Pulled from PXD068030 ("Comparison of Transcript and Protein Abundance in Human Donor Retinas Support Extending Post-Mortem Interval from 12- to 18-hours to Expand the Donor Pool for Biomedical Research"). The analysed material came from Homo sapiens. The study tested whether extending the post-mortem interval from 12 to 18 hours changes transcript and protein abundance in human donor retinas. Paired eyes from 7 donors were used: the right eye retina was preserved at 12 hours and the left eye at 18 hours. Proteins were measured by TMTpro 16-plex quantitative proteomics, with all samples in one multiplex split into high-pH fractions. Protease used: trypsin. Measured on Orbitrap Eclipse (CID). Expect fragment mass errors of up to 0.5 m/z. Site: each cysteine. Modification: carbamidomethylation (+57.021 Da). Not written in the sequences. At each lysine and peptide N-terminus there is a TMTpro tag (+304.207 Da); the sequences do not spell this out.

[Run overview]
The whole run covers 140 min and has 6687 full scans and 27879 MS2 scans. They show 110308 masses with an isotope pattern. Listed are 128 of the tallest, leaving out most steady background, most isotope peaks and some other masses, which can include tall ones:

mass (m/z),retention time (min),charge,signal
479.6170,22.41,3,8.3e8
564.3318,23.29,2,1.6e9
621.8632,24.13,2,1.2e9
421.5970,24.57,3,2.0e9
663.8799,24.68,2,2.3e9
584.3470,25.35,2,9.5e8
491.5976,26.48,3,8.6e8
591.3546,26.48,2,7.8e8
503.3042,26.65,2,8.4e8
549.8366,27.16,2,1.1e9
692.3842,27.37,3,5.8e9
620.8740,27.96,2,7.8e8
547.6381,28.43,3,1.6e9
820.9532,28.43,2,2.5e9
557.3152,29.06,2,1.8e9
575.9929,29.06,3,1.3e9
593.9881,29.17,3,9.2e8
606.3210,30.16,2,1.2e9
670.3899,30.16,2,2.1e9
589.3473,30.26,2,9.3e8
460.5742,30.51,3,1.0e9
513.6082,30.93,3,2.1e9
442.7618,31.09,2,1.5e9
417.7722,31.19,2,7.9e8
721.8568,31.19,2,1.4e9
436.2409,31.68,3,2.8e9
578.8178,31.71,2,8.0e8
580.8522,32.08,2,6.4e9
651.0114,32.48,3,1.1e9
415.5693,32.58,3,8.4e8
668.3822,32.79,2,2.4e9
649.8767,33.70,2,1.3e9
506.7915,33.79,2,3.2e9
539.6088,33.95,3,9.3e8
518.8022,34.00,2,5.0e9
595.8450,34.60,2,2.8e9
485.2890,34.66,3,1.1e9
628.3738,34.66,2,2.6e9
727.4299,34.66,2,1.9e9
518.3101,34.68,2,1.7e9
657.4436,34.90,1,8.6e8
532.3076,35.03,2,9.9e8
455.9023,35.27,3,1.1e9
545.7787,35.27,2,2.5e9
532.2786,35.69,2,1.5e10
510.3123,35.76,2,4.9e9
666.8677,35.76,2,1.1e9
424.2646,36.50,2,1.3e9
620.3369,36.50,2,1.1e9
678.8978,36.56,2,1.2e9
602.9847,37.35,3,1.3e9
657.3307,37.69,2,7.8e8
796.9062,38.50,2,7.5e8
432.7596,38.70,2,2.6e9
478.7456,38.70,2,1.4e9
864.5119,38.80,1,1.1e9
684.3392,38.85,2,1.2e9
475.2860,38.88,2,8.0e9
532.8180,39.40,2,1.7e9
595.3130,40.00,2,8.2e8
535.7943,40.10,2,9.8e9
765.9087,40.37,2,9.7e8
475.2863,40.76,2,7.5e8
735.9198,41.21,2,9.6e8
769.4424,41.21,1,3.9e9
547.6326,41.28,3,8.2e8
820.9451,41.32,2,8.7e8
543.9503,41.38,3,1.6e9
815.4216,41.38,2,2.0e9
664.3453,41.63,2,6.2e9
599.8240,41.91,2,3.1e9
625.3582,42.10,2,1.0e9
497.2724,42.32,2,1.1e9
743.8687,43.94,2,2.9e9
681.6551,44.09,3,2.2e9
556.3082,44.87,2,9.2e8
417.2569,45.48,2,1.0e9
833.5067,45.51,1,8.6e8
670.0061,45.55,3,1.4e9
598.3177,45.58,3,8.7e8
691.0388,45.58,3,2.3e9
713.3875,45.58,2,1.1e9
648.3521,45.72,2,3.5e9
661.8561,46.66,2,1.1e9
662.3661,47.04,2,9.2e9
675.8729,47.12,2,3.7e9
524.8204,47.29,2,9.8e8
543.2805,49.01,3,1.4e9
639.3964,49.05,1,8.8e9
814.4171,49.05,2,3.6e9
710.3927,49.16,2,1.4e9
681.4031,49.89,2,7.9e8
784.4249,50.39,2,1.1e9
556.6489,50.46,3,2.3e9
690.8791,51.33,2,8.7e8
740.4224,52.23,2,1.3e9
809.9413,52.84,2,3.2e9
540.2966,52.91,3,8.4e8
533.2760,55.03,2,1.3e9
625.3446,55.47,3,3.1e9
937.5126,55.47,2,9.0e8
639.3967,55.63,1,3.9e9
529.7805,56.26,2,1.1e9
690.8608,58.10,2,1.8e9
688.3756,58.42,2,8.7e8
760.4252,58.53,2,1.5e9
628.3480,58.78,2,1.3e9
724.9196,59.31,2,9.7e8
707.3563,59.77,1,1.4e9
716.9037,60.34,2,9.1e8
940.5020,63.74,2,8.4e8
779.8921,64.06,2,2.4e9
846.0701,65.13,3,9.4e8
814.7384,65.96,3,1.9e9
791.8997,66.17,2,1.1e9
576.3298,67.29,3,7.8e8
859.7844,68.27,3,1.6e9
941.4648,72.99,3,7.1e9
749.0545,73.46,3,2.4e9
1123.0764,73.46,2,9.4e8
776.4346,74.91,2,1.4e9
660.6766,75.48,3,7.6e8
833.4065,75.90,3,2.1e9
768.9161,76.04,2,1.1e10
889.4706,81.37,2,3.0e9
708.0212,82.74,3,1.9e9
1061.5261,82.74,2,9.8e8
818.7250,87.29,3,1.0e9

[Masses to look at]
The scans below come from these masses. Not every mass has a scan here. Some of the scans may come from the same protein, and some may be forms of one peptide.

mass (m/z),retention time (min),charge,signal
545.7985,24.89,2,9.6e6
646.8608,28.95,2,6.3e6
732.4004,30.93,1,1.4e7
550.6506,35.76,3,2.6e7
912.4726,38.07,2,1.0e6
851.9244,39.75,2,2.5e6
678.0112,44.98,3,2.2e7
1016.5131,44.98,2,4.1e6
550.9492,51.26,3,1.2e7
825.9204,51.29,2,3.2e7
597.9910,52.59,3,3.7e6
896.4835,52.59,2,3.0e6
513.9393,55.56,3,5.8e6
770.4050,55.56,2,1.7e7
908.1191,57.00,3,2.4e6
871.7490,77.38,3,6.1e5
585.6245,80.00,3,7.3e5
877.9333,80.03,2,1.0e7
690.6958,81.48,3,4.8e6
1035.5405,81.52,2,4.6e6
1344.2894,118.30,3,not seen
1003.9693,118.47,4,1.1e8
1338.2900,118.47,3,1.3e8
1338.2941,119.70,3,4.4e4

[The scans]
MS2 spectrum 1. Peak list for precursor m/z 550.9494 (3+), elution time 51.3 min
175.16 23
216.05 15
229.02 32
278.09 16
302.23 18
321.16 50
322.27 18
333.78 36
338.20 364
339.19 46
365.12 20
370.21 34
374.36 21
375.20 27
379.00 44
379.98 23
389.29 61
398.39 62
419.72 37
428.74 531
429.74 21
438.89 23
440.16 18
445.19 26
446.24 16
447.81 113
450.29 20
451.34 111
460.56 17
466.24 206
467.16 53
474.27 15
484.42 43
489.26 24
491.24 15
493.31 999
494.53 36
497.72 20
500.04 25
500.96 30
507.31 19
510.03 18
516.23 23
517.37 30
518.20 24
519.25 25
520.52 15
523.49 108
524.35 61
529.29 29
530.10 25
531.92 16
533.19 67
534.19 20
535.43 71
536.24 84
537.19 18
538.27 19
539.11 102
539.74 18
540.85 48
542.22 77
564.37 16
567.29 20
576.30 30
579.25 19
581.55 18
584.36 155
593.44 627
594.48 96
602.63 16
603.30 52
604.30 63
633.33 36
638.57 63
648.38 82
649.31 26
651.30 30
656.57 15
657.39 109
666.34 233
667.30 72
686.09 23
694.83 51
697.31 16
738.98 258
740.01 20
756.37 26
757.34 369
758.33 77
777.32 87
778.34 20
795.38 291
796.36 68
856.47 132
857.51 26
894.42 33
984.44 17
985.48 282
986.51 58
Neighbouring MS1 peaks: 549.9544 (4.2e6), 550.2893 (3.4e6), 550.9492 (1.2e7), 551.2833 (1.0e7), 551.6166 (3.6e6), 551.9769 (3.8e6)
Candidates, best first:
1. SDSYVELSQYR (99%)
Protein: Nuclear cap-binding protein subunit 2 (NCBP2, P52298)
Ions assigned:
175.16  y1
338.20  y2
466.24  y3
666.34  y5
333.78  y5^2+
795.38  y6
398.39  y6^2+
894.42  y7
447.81  y7^2+
529.29  y8^2+
757.34  b4
856.47  b5
428.74  b5^2+
985.48  b6
493.31  b6^2+
593.44  b8^2+
657.39  b9^2+
738.98  b10^2+
321.16  y2-NH3
536.24  y4-NH3
489.26  b2-H2O
576.30  b3-H2O
584.36  b8-H2O^2+
648.38  b9-H2O^2+ or y5-H2O
467.16  y3 13C
537.19  y4-NH3 13C
667.30  y5 13C
758.33  b4 13C
796.36  y6 13C
857.51  b5 13C
986.51  b6 13C

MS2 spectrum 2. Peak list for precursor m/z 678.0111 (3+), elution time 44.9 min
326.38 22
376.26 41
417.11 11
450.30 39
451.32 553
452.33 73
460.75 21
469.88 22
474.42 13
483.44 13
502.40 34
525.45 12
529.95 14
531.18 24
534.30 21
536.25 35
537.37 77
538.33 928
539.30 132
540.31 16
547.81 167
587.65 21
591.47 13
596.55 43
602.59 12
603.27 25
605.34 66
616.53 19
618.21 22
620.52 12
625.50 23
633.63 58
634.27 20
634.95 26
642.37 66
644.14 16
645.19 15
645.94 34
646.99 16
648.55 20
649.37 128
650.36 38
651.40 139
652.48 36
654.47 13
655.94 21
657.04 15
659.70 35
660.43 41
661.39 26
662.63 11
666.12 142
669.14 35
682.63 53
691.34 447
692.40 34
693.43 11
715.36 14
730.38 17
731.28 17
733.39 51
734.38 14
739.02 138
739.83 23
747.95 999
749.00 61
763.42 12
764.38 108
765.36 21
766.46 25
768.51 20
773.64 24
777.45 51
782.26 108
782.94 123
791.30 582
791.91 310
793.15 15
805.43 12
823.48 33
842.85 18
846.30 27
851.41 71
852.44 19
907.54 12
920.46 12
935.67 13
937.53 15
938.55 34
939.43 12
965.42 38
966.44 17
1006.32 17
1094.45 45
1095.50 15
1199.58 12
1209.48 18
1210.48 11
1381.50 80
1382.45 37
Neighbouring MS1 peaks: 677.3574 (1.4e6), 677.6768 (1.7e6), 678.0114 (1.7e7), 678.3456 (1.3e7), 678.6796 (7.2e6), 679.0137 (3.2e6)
Candidates, best first:
1. ACIDSNEDGDLSK (99%)
Protein: Tripeptidyl-peptidase 2 (TPP2, P29144)
Ions assigned:
451.32  y1
538.33  y2
651.40  y3
766.46  y4
823.48  y5
938.55  y6
469.88  y6^2+
534.30  y7^2+
634.95  y9^2+
376.26  b1
536.25  b2
649.37  b3
764.38  b4
851.41  b5
965.42  b6
1094.45  b7
547.81  b7^2+
605.34  b8^2+
1381.50  b10
691.34  b10^2+
747.95  b11^2+
791.30  b12^2+
739.02  b11-H2O^2+
782.26  b12-H2O^2+
452.33  y1 13C
539.30  y2 13C
650.36  b3 13C
652.48  y3 13C
765.36  b4 13C
852.44  b5 13C
939.43  y6 13C
966.44  b6 13C
1095.50  b7 13C
1382.45  b10 13C

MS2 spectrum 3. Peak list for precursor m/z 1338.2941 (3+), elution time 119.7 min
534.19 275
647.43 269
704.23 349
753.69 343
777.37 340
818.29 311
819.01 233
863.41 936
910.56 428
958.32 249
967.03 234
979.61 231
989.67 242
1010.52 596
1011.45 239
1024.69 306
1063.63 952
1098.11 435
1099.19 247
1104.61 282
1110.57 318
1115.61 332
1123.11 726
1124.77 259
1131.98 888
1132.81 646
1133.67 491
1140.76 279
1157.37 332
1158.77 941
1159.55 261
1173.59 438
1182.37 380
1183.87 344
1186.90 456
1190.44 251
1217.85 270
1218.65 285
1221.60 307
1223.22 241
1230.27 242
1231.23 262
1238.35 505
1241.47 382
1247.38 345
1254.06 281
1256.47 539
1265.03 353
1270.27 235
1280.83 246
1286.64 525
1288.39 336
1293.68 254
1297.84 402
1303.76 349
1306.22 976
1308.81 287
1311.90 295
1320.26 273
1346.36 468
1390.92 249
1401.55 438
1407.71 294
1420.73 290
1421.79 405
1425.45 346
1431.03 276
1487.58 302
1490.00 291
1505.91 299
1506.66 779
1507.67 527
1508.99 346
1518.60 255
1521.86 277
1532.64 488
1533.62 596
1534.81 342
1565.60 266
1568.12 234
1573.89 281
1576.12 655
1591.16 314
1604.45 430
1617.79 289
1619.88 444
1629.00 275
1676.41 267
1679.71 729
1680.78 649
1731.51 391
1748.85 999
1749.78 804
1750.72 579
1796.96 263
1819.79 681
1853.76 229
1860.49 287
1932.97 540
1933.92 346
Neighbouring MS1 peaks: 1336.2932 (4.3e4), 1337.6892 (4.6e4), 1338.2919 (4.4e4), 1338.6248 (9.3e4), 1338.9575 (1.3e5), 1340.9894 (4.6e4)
Candidates, best first:
1. QLTQDDDTDAVEIAIDNTAFMDEFFSEIEETR (99%)
Protein: Syntaxin-3 (STX3, Q13277)
Ions assigned:
534.19  y4
863.41  y7
1010.52  y8
1286.64  y10
1401.55  y11
1532.64  y12
1679.71  y13
1750.72  y14
1254.06  y21^2+
1303.76  y22^2+
1619.88  y28^2+
1221.60  b8
1407.71  b10
1506.66  b11
1748.85  b13
1819.79  b14
1932.97  b15
967.03  b15^2+
1024.69  b16^2+
1131.98  b18^2+
1241.47  b20^2+
1576.12  b25^2+
1617.79  b12-H2O
1860.49  b30-H2O^2+
647.43  b3 or y5
1011.45  y8 13C
1507.67  b11 13C
1680.78  y13 13C
1749.78  b13 13C
1933.92  b15 13C

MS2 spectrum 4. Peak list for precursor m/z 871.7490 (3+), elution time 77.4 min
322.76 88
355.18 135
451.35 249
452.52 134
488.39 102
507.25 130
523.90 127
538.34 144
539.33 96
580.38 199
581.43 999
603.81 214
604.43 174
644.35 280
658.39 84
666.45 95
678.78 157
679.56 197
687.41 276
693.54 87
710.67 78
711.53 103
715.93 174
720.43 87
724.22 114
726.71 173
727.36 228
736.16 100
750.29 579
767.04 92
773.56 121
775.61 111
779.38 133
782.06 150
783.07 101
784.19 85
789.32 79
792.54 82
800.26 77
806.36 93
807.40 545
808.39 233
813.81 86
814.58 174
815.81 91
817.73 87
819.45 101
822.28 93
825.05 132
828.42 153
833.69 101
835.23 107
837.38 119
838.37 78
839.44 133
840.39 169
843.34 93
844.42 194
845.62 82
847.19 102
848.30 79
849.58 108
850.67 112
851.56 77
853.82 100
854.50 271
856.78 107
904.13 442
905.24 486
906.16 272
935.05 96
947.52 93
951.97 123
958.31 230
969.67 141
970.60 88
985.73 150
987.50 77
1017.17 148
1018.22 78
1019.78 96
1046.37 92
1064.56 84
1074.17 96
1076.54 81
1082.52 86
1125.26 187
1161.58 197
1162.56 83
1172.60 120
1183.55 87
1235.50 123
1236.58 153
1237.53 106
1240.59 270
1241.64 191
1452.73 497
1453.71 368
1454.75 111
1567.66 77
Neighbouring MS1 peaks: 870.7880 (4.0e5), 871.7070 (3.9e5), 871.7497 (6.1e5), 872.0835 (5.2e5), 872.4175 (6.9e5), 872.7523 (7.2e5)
Candidates, best first:
1. SDHYPAADPDGPVFEMLYER (99%)
Protein: Intermembrane lipid transfer protein VPS13D (VPS13D, Q5THJ4)
Ions assigned:
580.38  y4
840.39  y6
987.50  y7
1183.55  y9
1452.73  y12
1567.66  y13
904.13  y16^2+
985.73  y17^2+
507.25  b2
644.35  b3
322.76  b3^2+
807.40  b4
488.39  b6^2+
523.90  b7^2+
1161.58  b8
581.43  b8^2+
687.41  b10^2+
715.93  b11^2+
813.81  b13^2+
951.97  b15^2+
1074.17  b17^2+
789.32  b4-H2O
779.38  a4
947.52  a6
1240.59  y10 or b9-H2O
808.39  b4 13C
1162.56  b8 13C
1453.71  y12 13C

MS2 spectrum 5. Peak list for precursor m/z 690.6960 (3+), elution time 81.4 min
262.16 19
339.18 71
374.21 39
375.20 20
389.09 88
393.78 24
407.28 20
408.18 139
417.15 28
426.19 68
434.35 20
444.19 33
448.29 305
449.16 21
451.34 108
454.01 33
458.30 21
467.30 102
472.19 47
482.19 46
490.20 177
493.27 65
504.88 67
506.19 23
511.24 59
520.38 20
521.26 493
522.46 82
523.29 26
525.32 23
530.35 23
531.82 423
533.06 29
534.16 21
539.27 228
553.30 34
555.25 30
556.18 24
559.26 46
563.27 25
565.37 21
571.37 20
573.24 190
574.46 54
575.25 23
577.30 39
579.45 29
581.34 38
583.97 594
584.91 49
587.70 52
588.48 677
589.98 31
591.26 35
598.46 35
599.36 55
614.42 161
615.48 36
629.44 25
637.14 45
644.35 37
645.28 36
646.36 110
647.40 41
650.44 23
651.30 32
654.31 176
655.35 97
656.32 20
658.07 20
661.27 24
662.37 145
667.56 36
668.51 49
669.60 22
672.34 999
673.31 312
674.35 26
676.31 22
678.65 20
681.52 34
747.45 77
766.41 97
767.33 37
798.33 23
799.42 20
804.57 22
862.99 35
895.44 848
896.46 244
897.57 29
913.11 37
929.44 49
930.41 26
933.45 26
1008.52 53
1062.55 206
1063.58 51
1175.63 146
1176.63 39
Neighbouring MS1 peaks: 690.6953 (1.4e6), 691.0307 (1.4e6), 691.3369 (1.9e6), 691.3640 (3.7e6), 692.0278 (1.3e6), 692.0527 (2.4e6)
Candidates, best first:
1. EVLTGEEIPFEFEAR (99%)
Protein: Intermembrane lipid transfer protein VPS13D (VPS13D, Q5THJ4)
Ions assigned:
651.30  y5
798.33  y6
895.44  y7
448.29  y7^2+
1008.52  y8
504.88  y8^2+
662.37  y11^2+
646.36  b3
747.45  b4
933.45  b6
467.30  b6^2+
1062.55  b7
531.82  b7^2+
1175.63  b8
588.48  b8^2+
647.40  b3 13C
896.46  y7 13C
1063.58  b7 13C
1176.63  b8 13C

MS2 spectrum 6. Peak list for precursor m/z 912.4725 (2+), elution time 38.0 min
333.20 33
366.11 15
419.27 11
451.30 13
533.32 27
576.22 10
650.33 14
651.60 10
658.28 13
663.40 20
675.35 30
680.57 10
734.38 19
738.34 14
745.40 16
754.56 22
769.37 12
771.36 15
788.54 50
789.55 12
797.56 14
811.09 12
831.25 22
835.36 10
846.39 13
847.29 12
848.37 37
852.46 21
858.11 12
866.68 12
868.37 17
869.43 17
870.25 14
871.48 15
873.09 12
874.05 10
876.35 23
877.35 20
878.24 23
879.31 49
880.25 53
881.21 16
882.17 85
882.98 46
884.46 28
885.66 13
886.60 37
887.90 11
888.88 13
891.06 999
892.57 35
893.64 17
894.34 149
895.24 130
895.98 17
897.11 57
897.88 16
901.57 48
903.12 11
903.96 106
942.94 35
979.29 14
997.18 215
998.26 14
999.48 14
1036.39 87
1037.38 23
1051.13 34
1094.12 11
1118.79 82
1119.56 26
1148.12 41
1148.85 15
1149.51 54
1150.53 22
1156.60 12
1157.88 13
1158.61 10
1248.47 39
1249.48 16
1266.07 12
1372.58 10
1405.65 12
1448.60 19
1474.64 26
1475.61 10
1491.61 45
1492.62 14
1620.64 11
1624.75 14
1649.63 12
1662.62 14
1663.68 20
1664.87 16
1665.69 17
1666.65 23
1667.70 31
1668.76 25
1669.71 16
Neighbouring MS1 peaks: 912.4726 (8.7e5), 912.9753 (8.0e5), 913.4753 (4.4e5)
Candidates, best first:
1. NR(cit)VIGSGCNLDSAR (25%)
2. N(deam)RVIGSGCNLDSAR (15%)
Localization is not certain.
Protein: L-lactate dehydrogenase A chain (LDHA, P00338) (or a close relative), if the peptide is right
Ions assigned, assuming the first:
333.20  y3
1036.39  y10
1248.47  y12
788.54  b4
1491.61  b11
1474.64  b11-NH3
789.55  b4 13C
1037.38  y10 13C
1249.48  y12 13C
1475.61  b11-NH3 13C
1492.62  b11 13C

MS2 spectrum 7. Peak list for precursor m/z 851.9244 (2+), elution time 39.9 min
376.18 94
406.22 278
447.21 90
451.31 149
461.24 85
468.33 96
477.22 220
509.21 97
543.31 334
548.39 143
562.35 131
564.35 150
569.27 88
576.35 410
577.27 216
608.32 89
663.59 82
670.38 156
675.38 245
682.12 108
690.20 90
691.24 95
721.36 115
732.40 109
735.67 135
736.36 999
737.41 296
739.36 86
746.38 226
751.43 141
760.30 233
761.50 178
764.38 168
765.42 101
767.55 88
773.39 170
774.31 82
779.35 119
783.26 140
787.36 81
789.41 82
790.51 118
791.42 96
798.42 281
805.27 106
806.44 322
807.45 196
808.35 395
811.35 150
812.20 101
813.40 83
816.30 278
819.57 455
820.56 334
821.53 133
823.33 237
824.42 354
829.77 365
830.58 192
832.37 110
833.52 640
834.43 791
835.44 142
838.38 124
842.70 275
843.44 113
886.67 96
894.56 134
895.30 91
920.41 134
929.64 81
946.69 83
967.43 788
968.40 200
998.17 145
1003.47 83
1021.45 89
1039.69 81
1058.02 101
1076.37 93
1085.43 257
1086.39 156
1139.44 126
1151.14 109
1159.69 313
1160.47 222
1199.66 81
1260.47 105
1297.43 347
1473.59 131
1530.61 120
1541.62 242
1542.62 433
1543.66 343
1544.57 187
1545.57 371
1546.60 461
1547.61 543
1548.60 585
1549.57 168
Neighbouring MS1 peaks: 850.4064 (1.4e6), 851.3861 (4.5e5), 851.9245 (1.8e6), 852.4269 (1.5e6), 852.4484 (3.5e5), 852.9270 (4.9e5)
Candidates, best first:
1. TGTGDIATCYSPR (90%)
Protein: Rho guanine nucleotide exchange factor 12 (ARHGEF12, Q9NZN5)
Ions assigned:
682.12  y5
783.26  y6
967.43  y8
1139.44  y10
1297.43  y12
406.22  b1
564.35  b3
736.36  b5
920.41  b7
1021.45  b8
1003.47  b8-H2O
737.41  b5 13C
968.40  y8 13C

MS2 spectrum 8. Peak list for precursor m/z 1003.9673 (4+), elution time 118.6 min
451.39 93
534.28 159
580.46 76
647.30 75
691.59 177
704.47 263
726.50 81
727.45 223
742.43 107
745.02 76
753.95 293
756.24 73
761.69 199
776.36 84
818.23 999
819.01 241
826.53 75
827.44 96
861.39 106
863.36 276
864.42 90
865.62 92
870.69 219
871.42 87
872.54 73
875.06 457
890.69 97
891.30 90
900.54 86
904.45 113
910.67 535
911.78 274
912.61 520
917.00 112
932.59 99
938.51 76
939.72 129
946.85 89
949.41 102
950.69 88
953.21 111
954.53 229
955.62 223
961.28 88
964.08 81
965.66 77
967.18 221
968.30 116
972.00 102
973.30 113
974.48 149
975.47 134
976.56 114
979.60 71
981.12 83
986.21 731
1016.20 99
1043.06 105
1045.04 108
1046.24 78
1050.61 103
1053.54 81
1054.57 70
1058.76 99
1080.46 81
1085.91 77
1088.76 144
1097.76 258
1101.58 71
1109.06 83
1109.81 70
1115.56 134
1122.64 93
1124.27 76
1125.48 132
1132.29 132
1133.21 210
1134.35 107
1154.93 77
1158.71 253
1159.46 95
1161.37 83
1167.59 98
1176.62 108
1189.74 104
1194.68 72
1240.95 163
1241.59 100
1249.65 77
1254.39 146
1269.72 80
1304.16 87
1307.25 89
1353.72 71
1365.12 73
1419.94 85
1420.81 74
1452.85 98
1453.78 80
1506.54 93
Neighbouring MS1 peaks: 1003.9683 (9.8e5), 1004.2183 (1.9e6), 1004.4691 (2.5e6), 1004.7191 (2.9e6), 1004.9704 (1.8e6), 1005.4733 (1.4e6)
Same neutral mass as scan 3, in a different charge state. The peaks in common include that scan's b18^2+, y4, y7 and y21^2+.
Candidates, best first:
1. QLTQDDDTDAVEIAIDNTAFMDEFFSEIEETR (90%)
Protein: Syntaxin-3 (STX3, Q13277)
Ions assigned:
534.28  y4
776.36  y6
863.36  y7
1097.76  y18^2+
1133.21  y19^2+
1189.74  y20^2+
1254.39  y21^2+
890.69  b5
875.06  b13^2+
910.67  b14^2+
1132.29  b18^2+
1167.59  b19^2+
864.42  y7 13C

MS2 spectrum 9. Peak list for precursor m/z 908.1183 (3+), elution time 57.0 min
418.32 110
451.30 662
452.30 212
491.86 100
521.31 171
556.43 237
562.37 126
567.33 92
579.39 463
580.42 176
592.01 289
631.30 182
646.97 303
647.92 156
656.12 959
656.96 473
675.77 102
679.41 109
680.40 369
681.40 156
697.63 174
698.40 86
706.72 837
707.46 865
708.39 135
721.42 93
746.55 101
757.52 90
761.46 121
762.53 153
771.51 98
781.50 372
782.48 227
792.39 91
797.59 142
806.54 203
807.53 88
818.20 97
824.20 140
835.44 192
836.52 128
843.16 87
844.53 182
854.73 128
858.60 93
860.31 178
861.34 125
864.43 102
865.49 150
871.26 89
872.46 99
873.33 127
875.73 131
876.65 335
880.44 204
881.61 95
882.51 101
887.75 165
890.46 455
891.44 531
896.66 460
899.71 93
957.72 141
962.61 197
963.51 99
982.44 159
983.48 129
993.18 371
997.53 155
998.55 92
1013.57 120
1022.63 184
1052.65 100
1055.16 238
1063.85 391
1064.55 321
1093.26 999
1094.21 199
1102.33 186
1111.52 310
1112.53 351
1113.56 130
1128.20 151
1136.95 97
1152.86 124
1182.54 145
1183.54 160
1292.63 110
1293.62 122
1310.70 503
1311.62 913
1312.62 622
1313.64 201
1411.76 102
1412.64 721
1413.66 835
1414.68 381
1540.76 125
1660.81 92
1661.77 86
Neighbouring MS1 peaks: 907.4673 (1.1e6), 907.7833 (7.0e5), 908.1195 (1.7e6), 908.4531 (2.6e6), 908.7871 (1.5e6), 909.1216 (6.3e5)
Candidates, best first:
1. ICEQFEAETPTDSETTQK (99%)
Protein: Peroxisomal biogenesis factor 19 (PEX19, P40855)
Ions assigned:
451.30  y1
579.39  y2
680.40  y3
781.50  y4
997.53  y6
1112.53  y7
1310.70  y9
656.12  y9^2+
1411.76  y10
1540.76  y11
806.54  y12^2+
871.26  y13^2+
418.32  b1
835.44  b4
982.44  b5
1111.52  b6
1182.54  b7
1311.62  b8
1412.64  b9
562.37  y2-NH3
746.55  b10-H2O^2+
962.61  b14-H2O^2+
679.41  a3
706.72  b9^2+ or y10^2+
1293.62  b8-H2O or y9-NH3
452.30  y1 13C
580.42  y2 13C
681.40  y3 13C
782.48  y4 13C
836.52  b4 13C
998.55  y6 13C
1113.56  y7 13C
1312.62  b8 13C

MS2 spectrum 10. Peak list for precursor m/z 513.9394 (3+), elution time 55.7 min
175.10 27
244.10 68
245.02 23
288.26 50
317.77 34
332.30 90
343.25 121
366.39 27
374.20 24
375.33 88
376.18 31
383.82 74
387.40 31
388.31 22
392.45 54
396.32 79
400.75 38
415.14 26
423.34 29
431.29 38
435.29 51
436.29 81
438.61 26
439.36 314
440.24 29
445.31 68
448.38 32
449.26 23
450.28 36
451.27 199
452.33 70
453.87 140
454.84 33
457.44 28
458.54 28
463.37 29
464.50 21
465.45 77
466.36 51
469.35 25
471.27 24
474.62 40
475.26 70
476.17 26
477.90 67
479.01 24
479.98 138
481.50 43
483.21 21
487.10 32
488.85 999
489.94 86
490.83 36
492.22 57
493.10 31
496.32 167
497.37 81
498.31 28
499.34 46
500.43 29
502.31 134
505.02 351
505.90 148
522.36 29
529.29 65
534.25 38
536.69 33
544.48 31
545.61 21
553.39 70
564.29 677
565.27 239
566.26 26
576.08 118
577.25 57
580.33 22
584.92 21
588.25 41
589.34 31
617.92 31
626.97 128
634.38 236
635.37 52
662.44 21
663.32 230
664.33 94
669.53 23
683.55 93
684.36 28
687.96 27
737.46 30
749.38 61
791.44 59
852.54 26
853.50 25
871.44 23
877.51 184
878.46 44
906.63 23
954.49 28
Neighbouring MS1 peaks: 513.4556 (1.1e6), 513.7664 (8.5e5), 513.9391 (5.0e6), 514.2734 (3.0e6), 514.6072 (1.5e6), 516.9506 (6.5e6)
Candidates, best first:
1. SLEDQVEM(ox)LR (99%)
Protein: Glucosidase 2 subunit beta (PRKCSH, P14314)
Ions assigned:
175.10  y1
288.26  y2
435.29  y3
564.29  y4
663.32  y5
332.30  y5^2+
791.44  y6
453.87  y7^2+
634.38  b3
749.38  b4
375.33  b4^2+
877.51  b5
439.36  b5^2+
488.85  b6^2+
626.97  b8^2+
683.55  b9^2+
479.98  b6-H2O^2+
565.27  y4 13C
635.37  b3 13C
664.33  y5 13C
878.46  b5 13C

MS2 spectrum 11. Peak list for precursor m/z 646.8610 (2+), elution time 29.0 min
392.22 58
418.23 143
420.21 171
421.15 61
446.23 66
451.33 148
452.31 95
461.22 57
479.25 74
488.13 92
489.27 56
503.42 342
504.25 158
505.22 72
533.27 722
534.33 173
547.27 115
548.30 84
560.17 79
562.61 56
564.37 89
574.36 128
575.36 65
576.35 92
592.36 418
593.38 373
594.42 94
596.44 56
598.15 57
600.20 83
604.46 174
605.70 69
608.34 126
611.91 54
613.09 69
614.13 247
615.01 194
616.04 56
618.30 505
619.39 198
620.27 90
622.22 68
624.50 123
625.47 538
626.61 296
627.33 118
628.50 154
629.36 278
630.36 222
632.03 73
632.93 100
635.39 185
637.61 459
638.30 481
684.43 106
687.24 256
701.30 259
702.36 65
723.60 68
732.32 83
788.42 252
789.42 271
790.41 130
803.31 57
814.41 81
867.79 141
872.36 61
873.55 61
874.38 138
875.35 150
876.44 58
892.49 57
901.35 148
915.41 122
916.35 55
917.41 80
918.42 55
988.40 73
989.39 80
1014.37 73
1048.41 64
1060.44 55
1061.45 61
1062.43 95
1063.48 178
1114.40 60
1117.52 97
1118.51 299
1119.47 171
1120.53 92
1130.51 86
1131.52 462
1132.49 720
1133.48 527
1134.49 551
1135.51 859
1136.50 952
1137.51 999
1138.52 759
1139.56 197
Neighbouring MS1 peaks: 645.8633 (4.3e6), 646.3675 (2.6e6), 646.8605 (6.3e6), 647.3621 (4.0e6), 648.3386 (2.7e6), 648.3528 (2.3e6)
Candidates, best first:
1. SSLPVSNER (90%)
Protein: Intermembrane lipid transfer protein VPS13D (VPS13D, Q5THJ4)
Ions assigned:
418.23  y3
701.30  y6
814.41  y7
901.35  y8
392.22  b1
479.25  b2
592.36  b3
788.42  b5
875.35  b6
989.39  b7
1118.51  b8
461.22  b2-H2O
574.36  b3-H2O
564.37  a3
451.33  a2 or y8^2+
637.61  p-H2O^2+
575.36  b3-H2O 13C
702.36  y6 13C
876.44  b6 13C
1119.47  b8 13C

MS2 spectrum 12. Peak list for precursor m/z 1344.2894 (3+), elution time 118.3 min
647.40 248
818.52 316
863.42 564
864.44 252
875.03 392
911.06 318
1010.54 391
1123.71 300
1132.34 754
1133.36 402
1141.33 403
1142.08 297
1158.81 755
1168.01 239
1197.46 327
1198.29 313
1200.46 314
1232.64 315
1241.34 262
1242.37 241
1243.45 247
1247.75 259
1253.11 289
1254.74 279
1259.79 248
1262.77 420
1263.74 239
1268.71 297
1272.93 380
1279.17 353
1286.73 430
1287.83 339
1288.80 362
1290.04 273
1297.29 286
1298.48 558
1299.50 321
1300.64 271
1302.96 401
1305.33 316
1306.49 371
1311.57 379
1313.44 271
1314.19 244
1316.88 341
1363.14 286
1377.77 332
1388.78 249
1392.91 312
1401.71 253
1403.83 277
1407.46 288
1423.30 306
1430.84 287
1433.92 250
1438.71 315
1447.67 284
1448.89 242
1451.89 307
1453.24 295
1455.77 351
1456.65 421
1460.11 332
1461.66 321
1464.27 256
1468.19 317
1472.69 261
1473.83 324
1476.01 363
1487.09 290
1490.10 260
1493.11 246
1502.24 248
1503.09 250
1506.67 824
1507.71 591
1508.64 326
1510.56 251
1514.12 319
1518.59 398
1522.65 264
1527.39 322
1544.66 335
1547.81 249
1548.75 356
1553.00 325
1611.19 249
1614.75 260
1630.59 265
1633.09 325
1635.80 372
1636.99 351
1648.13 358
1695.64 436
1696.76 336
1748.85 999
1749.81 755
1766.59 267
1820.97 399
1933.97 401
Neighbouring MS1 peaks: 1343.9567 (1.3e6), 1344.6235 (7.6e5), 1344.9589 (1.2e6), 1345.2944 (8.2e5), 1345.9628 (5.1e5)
Candidates, best first:
1. QLTQDDDTDAVEIAIDNTAFM(ox)DEFFSEIEETR picked at isotope +2 (85%)
Protein: Syntaxin-3 (STX3, Q13277)
Ions assigned:
863.42  y7
1010.54  y8
1286.73  y10
1401.71  y11
1548.75  y12
1695.64  y13
1766.59  y14
1141.33  y19^2+
1197.46  y20^2+
1311.57  y22^2+
1506.67  b11
1635.80  b12
1132.34  b18^2+
1168.01  b19^2+
1241.34  b20^2+
1510.56  b24^2+
1253.11  y21-H2O^2+
1363.14  b22-H2O^2+
647.40  y5 or b3
864.44  y7 13C
1287.83  y10 13C
1507.71  b11 13C
1636.99  b12 13C
1696.76  y13 13C

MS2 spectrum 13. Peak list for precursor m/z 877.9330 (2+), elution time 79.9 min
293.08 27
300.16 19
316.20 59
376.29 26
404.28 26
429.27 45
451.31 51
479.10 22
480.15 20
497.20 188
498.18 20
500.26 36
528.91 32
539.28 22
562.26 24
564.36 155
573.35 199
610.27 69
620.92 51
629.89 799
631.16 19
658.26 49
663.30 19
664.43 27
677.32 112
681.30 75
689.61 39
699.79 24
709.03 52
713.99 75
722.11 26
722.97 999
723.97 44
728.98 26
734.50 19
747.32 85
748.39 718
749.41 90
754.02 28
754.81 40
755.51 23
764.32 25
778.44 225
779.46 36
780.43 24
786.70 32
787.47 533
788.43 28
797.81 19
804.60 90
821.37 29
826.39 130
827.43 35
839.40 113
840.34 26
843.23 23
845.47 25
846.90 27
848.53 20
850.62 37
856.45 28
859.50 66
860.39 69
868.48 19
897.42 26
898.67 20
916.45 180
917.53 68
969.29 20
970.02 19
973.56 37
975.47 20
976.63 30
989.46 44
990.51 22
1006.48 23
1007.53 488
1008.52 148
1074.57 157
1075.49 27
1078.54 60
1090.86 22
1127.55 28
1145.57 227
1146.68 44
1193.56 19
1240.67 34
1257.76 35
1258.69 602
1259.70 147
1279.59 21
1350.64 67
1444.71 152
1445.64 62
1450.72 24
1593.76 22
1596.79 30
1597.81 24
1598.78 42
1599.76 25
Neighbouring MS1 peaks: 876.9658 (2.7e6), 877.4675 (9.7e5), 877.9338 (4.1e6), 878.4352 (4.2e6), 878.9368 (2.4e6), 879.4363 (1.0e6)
Candidates, best first:
1. ADADAPAGTALWEY (99%)
Protein: Fascin-2 (FSCN2, O14926)
Ions assigned:
497.20  y3
610.27  y4
681.30  y5
839.40  y7
1007.53  y9
1078.54  y10
1193.56  y11
376.29  b1
562.26  b3
677.32  b4
748.39  b5
845.47  b6
916.45  b7
973.56  b8
1074.57  b9
1145.57  b10
1258.69  b11
1444.71  b12
293.08  y2-H2O
479.10  y3-H2O
663.30  y5-H2O
764.32  y6-H2O
821.37  y7-H2O
989.46  y9-H2O
1127.55  b10-H2O
1240.67  b11-H2O
498.18  y3 13C
749.41  b5 13C
840.34  y7 13C
917.53  b7 13C
990.51  y9-H2O 13C
1008.52  y9 13C
1075.49  b9 13C
1146.68  b10 13C
1259.70  b11 13C
1445.64  b12 13C

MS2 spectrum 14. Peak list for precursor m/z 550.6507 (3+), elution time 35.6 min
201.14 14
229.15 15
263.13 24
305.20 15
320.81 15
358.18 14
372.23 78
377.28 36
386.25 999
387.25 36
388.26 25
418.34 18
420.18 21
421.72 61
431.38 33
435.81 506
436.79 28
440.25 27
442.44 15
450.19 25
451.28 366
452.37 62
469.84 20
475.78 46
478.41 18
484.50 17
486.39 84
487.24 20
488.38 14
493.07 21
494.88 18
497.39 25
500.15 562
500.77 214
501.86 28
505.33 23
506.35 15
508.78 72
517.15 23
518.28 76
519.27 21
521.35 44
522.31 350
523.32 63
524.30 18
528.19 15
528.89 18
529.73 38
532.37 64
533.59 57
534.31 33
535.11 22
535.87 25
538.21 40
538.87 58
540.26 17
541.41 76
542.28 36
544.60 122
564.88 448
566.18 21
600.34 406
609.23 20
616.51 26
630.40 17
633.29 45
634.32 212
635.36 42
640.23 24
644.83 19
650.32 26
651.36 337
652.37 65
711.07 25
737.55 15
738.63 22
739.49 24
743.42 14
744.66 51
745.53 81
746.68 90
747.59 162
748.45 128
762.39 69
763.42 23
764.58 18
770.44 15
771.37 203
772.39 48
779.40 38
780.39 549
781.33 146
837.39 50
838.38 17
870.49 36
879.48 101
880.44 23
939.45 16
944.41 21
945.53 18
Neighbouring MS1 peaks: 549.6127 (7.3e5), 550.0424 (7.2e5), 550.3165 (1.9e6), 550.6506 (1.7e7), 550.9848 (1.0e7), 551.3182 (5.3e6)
Candidates, best first:
1. ISEHVEEAK (99%)
Protein: Syntaxin-3 (STX3, Q13277)
Ions assigned:
451.28  y1
522.31  y2
651.36  y3
780.39  y4
879.48  y5
440.25  y5^2+
508.78  y6^2+
634.32  b3
771.37  b4
386.25  b4^2+
870.49  b5
435.81  b5^2+
500.15  b6^2+
564.88  b7^2+
600.34  b8^2+
544.60  p-H2O^3+
452.37  y1 13C
523.32  y2 13C
635.36  b3 13C
652.37  y3 13C
772.39  b4 13C
781.33  y4 13C
880.44  y5 13C

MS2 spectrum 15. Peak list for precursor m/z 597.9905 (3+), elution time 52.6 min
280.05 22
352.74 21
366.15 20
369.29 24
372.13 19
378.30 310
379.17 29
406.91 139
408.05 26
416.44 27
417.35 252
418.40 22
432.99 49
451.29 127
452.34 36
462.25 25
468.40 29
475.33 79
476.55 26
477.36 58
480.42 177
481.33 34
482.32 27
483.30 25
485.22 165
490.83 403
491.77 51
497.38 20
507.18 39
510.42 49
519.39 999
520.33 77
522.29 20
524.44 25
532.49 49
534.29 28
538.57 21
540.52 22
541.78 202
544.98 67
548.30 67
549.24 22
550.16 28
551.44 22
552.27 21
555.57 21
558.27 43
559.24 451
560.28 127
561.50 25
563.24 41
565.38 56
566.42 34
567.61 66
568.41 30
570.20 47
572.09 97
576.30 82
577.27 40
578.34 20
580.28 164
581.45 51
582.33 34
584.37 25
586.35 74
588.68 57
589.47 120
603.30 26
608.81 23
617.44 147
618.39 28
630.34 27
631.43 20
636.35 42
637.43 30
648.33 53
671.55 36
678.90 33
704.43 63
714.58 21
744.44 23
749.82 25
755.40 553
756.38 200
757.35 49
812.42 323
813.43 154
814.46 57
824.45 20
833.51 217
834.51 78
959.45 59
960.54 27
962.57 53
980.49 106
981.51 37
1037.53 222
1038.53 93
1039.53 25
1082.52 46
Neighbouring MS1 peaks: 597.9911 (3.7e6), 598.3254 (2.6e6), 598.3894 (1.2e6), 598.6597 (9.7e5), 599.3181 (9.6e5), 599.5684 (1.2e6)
Candidates, best first:
1. AVTQEFGPVPDTAR (99%)
Protein: Aconitate hydratase, mitochondrial (ACO2, Q99798)
Ions assigned:
462.25  y4
559.24  y5
755.40  y7
378.30  y7^2+
812.42  y8
406.91  y8^2+
959.45  y9
480.42  y9^2+
475.33  b2
576.30  b3
704.43  b4
833.51  b5
417.35  b5^2+
980.49  b6
490.83  b6^2+
1037.53  b7
519.39  b7^2+
617.44  b9^2+
560.28  y5 13C
577.27  b3 13C
756.38  y7 13C
813.43  y8 13C
834.51  b5 13C
960.54  y9 13C
981.51  b6 13C
1038.53  b7 13C

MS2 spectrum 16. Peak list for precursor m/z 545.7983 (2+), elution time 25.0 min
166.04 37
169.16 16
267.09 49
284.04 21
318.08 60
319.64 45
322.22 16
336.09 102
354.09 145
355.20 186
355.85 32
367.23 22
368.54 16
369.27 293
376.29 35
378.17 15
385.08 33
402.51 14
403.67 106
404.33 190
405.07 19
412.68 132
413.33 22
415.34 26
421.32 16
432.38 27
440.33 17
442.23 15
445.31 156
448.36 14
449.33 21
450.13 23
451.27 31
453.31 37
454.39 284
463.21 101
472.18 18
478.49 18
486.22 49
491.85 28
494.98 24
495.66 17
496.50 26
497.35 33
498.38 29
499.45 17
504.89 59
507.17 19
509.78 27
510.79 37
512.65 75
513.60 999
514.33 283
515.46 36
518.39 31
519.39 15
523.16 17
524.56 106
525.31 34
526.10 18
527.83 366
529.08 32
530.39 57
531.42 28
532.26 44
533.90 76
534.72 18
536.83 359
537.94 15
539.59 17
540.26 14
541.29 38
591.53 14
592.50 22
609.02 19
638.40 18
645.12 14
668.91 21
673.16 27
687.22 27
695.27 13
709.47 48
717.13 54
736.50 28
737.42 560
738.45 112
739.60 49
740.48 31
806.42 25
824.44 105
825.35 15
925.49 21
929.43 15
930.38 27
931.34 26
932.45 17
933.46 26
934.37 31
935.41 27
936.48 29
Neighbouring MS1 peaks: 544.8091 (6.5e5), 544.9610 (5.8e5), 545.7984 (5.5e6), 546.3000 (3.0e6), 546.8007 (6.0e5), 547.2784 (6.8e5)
Candidates, best first:
1. VHPVSTM(ox) (98%)
Protein: L-lactate dehydrogenase A chain (LDHA, P00338) (or a close relative)
Ions assigned:
166.04  y1
267.09  y2
354.09  y3
453.31  y4
687.22  y6
404.33  b1
541.29  b2
737.42  b4
369.27  b4^2+
824.44  b5
412.68  b5^2+
925.49  b6
463.21  b6^2+
336.09  y3-H2O
532.26  y5-H2O
806.42  b5-H2O
454.39  b6-H2O^2+
376.29  a1
513.60  a2
536.83  p-H2O^2+
738.45  b4 13C
825.35  b5 13C

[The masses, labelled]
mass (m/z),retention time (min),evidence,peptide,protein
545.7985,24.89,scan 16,VHPVSTM(ox),LDHA (or a close relative)
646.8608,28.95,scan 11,SSLPVSNER,VPS13D
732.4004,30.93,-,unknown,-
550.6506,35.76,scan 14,ISEHVEEAK,STX3
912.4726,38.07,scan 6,NR(cit)VIGSGCNLDSAR (only a guess),"LDHA (or a close relative), if the peptide is right"
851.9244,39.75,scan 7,TGTGDIATCYSPR,ARHGEF12
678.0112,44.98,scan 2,ACIDSNEDGDLSK,TPP2
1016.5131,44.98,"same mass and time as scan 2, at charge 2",ACIDSNEDGDLSK,TPP2
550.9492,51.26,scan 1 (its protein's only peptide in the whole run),SDSYVELSQYR,NCBP2 (rests on one peptide)
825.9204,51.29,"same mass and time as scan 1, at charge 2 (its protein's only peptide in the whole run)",SDSYVELSQYR,NCBP2 (rests on one peptide)
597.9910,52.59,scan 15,AVTQEFGPVPDTAR,ACO2
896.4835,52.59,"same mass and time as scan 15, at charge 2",AVTQEFGPVPDTAR,ACO2
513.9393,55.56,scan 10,SLEDQVEM(ox)LR,PRKCSH
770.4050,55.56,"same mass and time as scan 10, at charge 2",SLEDQVEM(ox)LR,PRKCSH
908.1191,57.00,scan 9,ICEQFEAETPTDSETTQK,PEX19
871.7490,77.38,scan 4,SDHYPAADPDGPVFEMLYER,VPS13D
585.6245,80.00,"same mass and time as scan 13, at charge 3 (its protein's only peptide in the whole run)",ADADAPAGTALWEY,FSCN2 (rests on one peptide)
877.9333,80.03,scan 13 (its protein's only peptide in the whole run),ADADAPAGTALWEY,FSCN2 (rests on one peptide)
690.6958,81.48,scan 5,EVLTGEEIPFEFEAR,VPS13D
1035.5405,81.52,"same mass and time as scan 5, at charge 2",EVLTGEEIPFEFEAR,VPS13D
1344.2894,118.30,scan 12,QLTQDDDTDAVEIAIDNTAFM(ox)DEFFSEIEETR picked at isotope +2,STX3
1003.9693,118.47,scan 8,QLTQDDDTDAVEIAIDNTAFMDEFFSEIEETR,STX3
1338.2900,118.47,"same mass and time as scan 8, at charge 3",QLTQDDDTDAVEIAIDNTAFMDEFFSEIEETR,STX3
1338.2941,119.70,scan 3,QLTQDDDTDAVEIAIDNTAFMDEFFSEIEETR,STX3

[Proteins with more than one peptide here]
- Scans 3, 8, 12 and 14: 2 peptides of Syntaxin-3 (STX3, Q13277). These scans cover residues 12-43 and 49-57 of its 289 residues.
- Scans 4, 5 and 11: 3 peptides of Intermembrane lipid transfer protein VPS13D (VPS13D, Q5THJ4). These scans cover residues 596-615, 2454-2462 and 2942-2956 of its 4388 residues.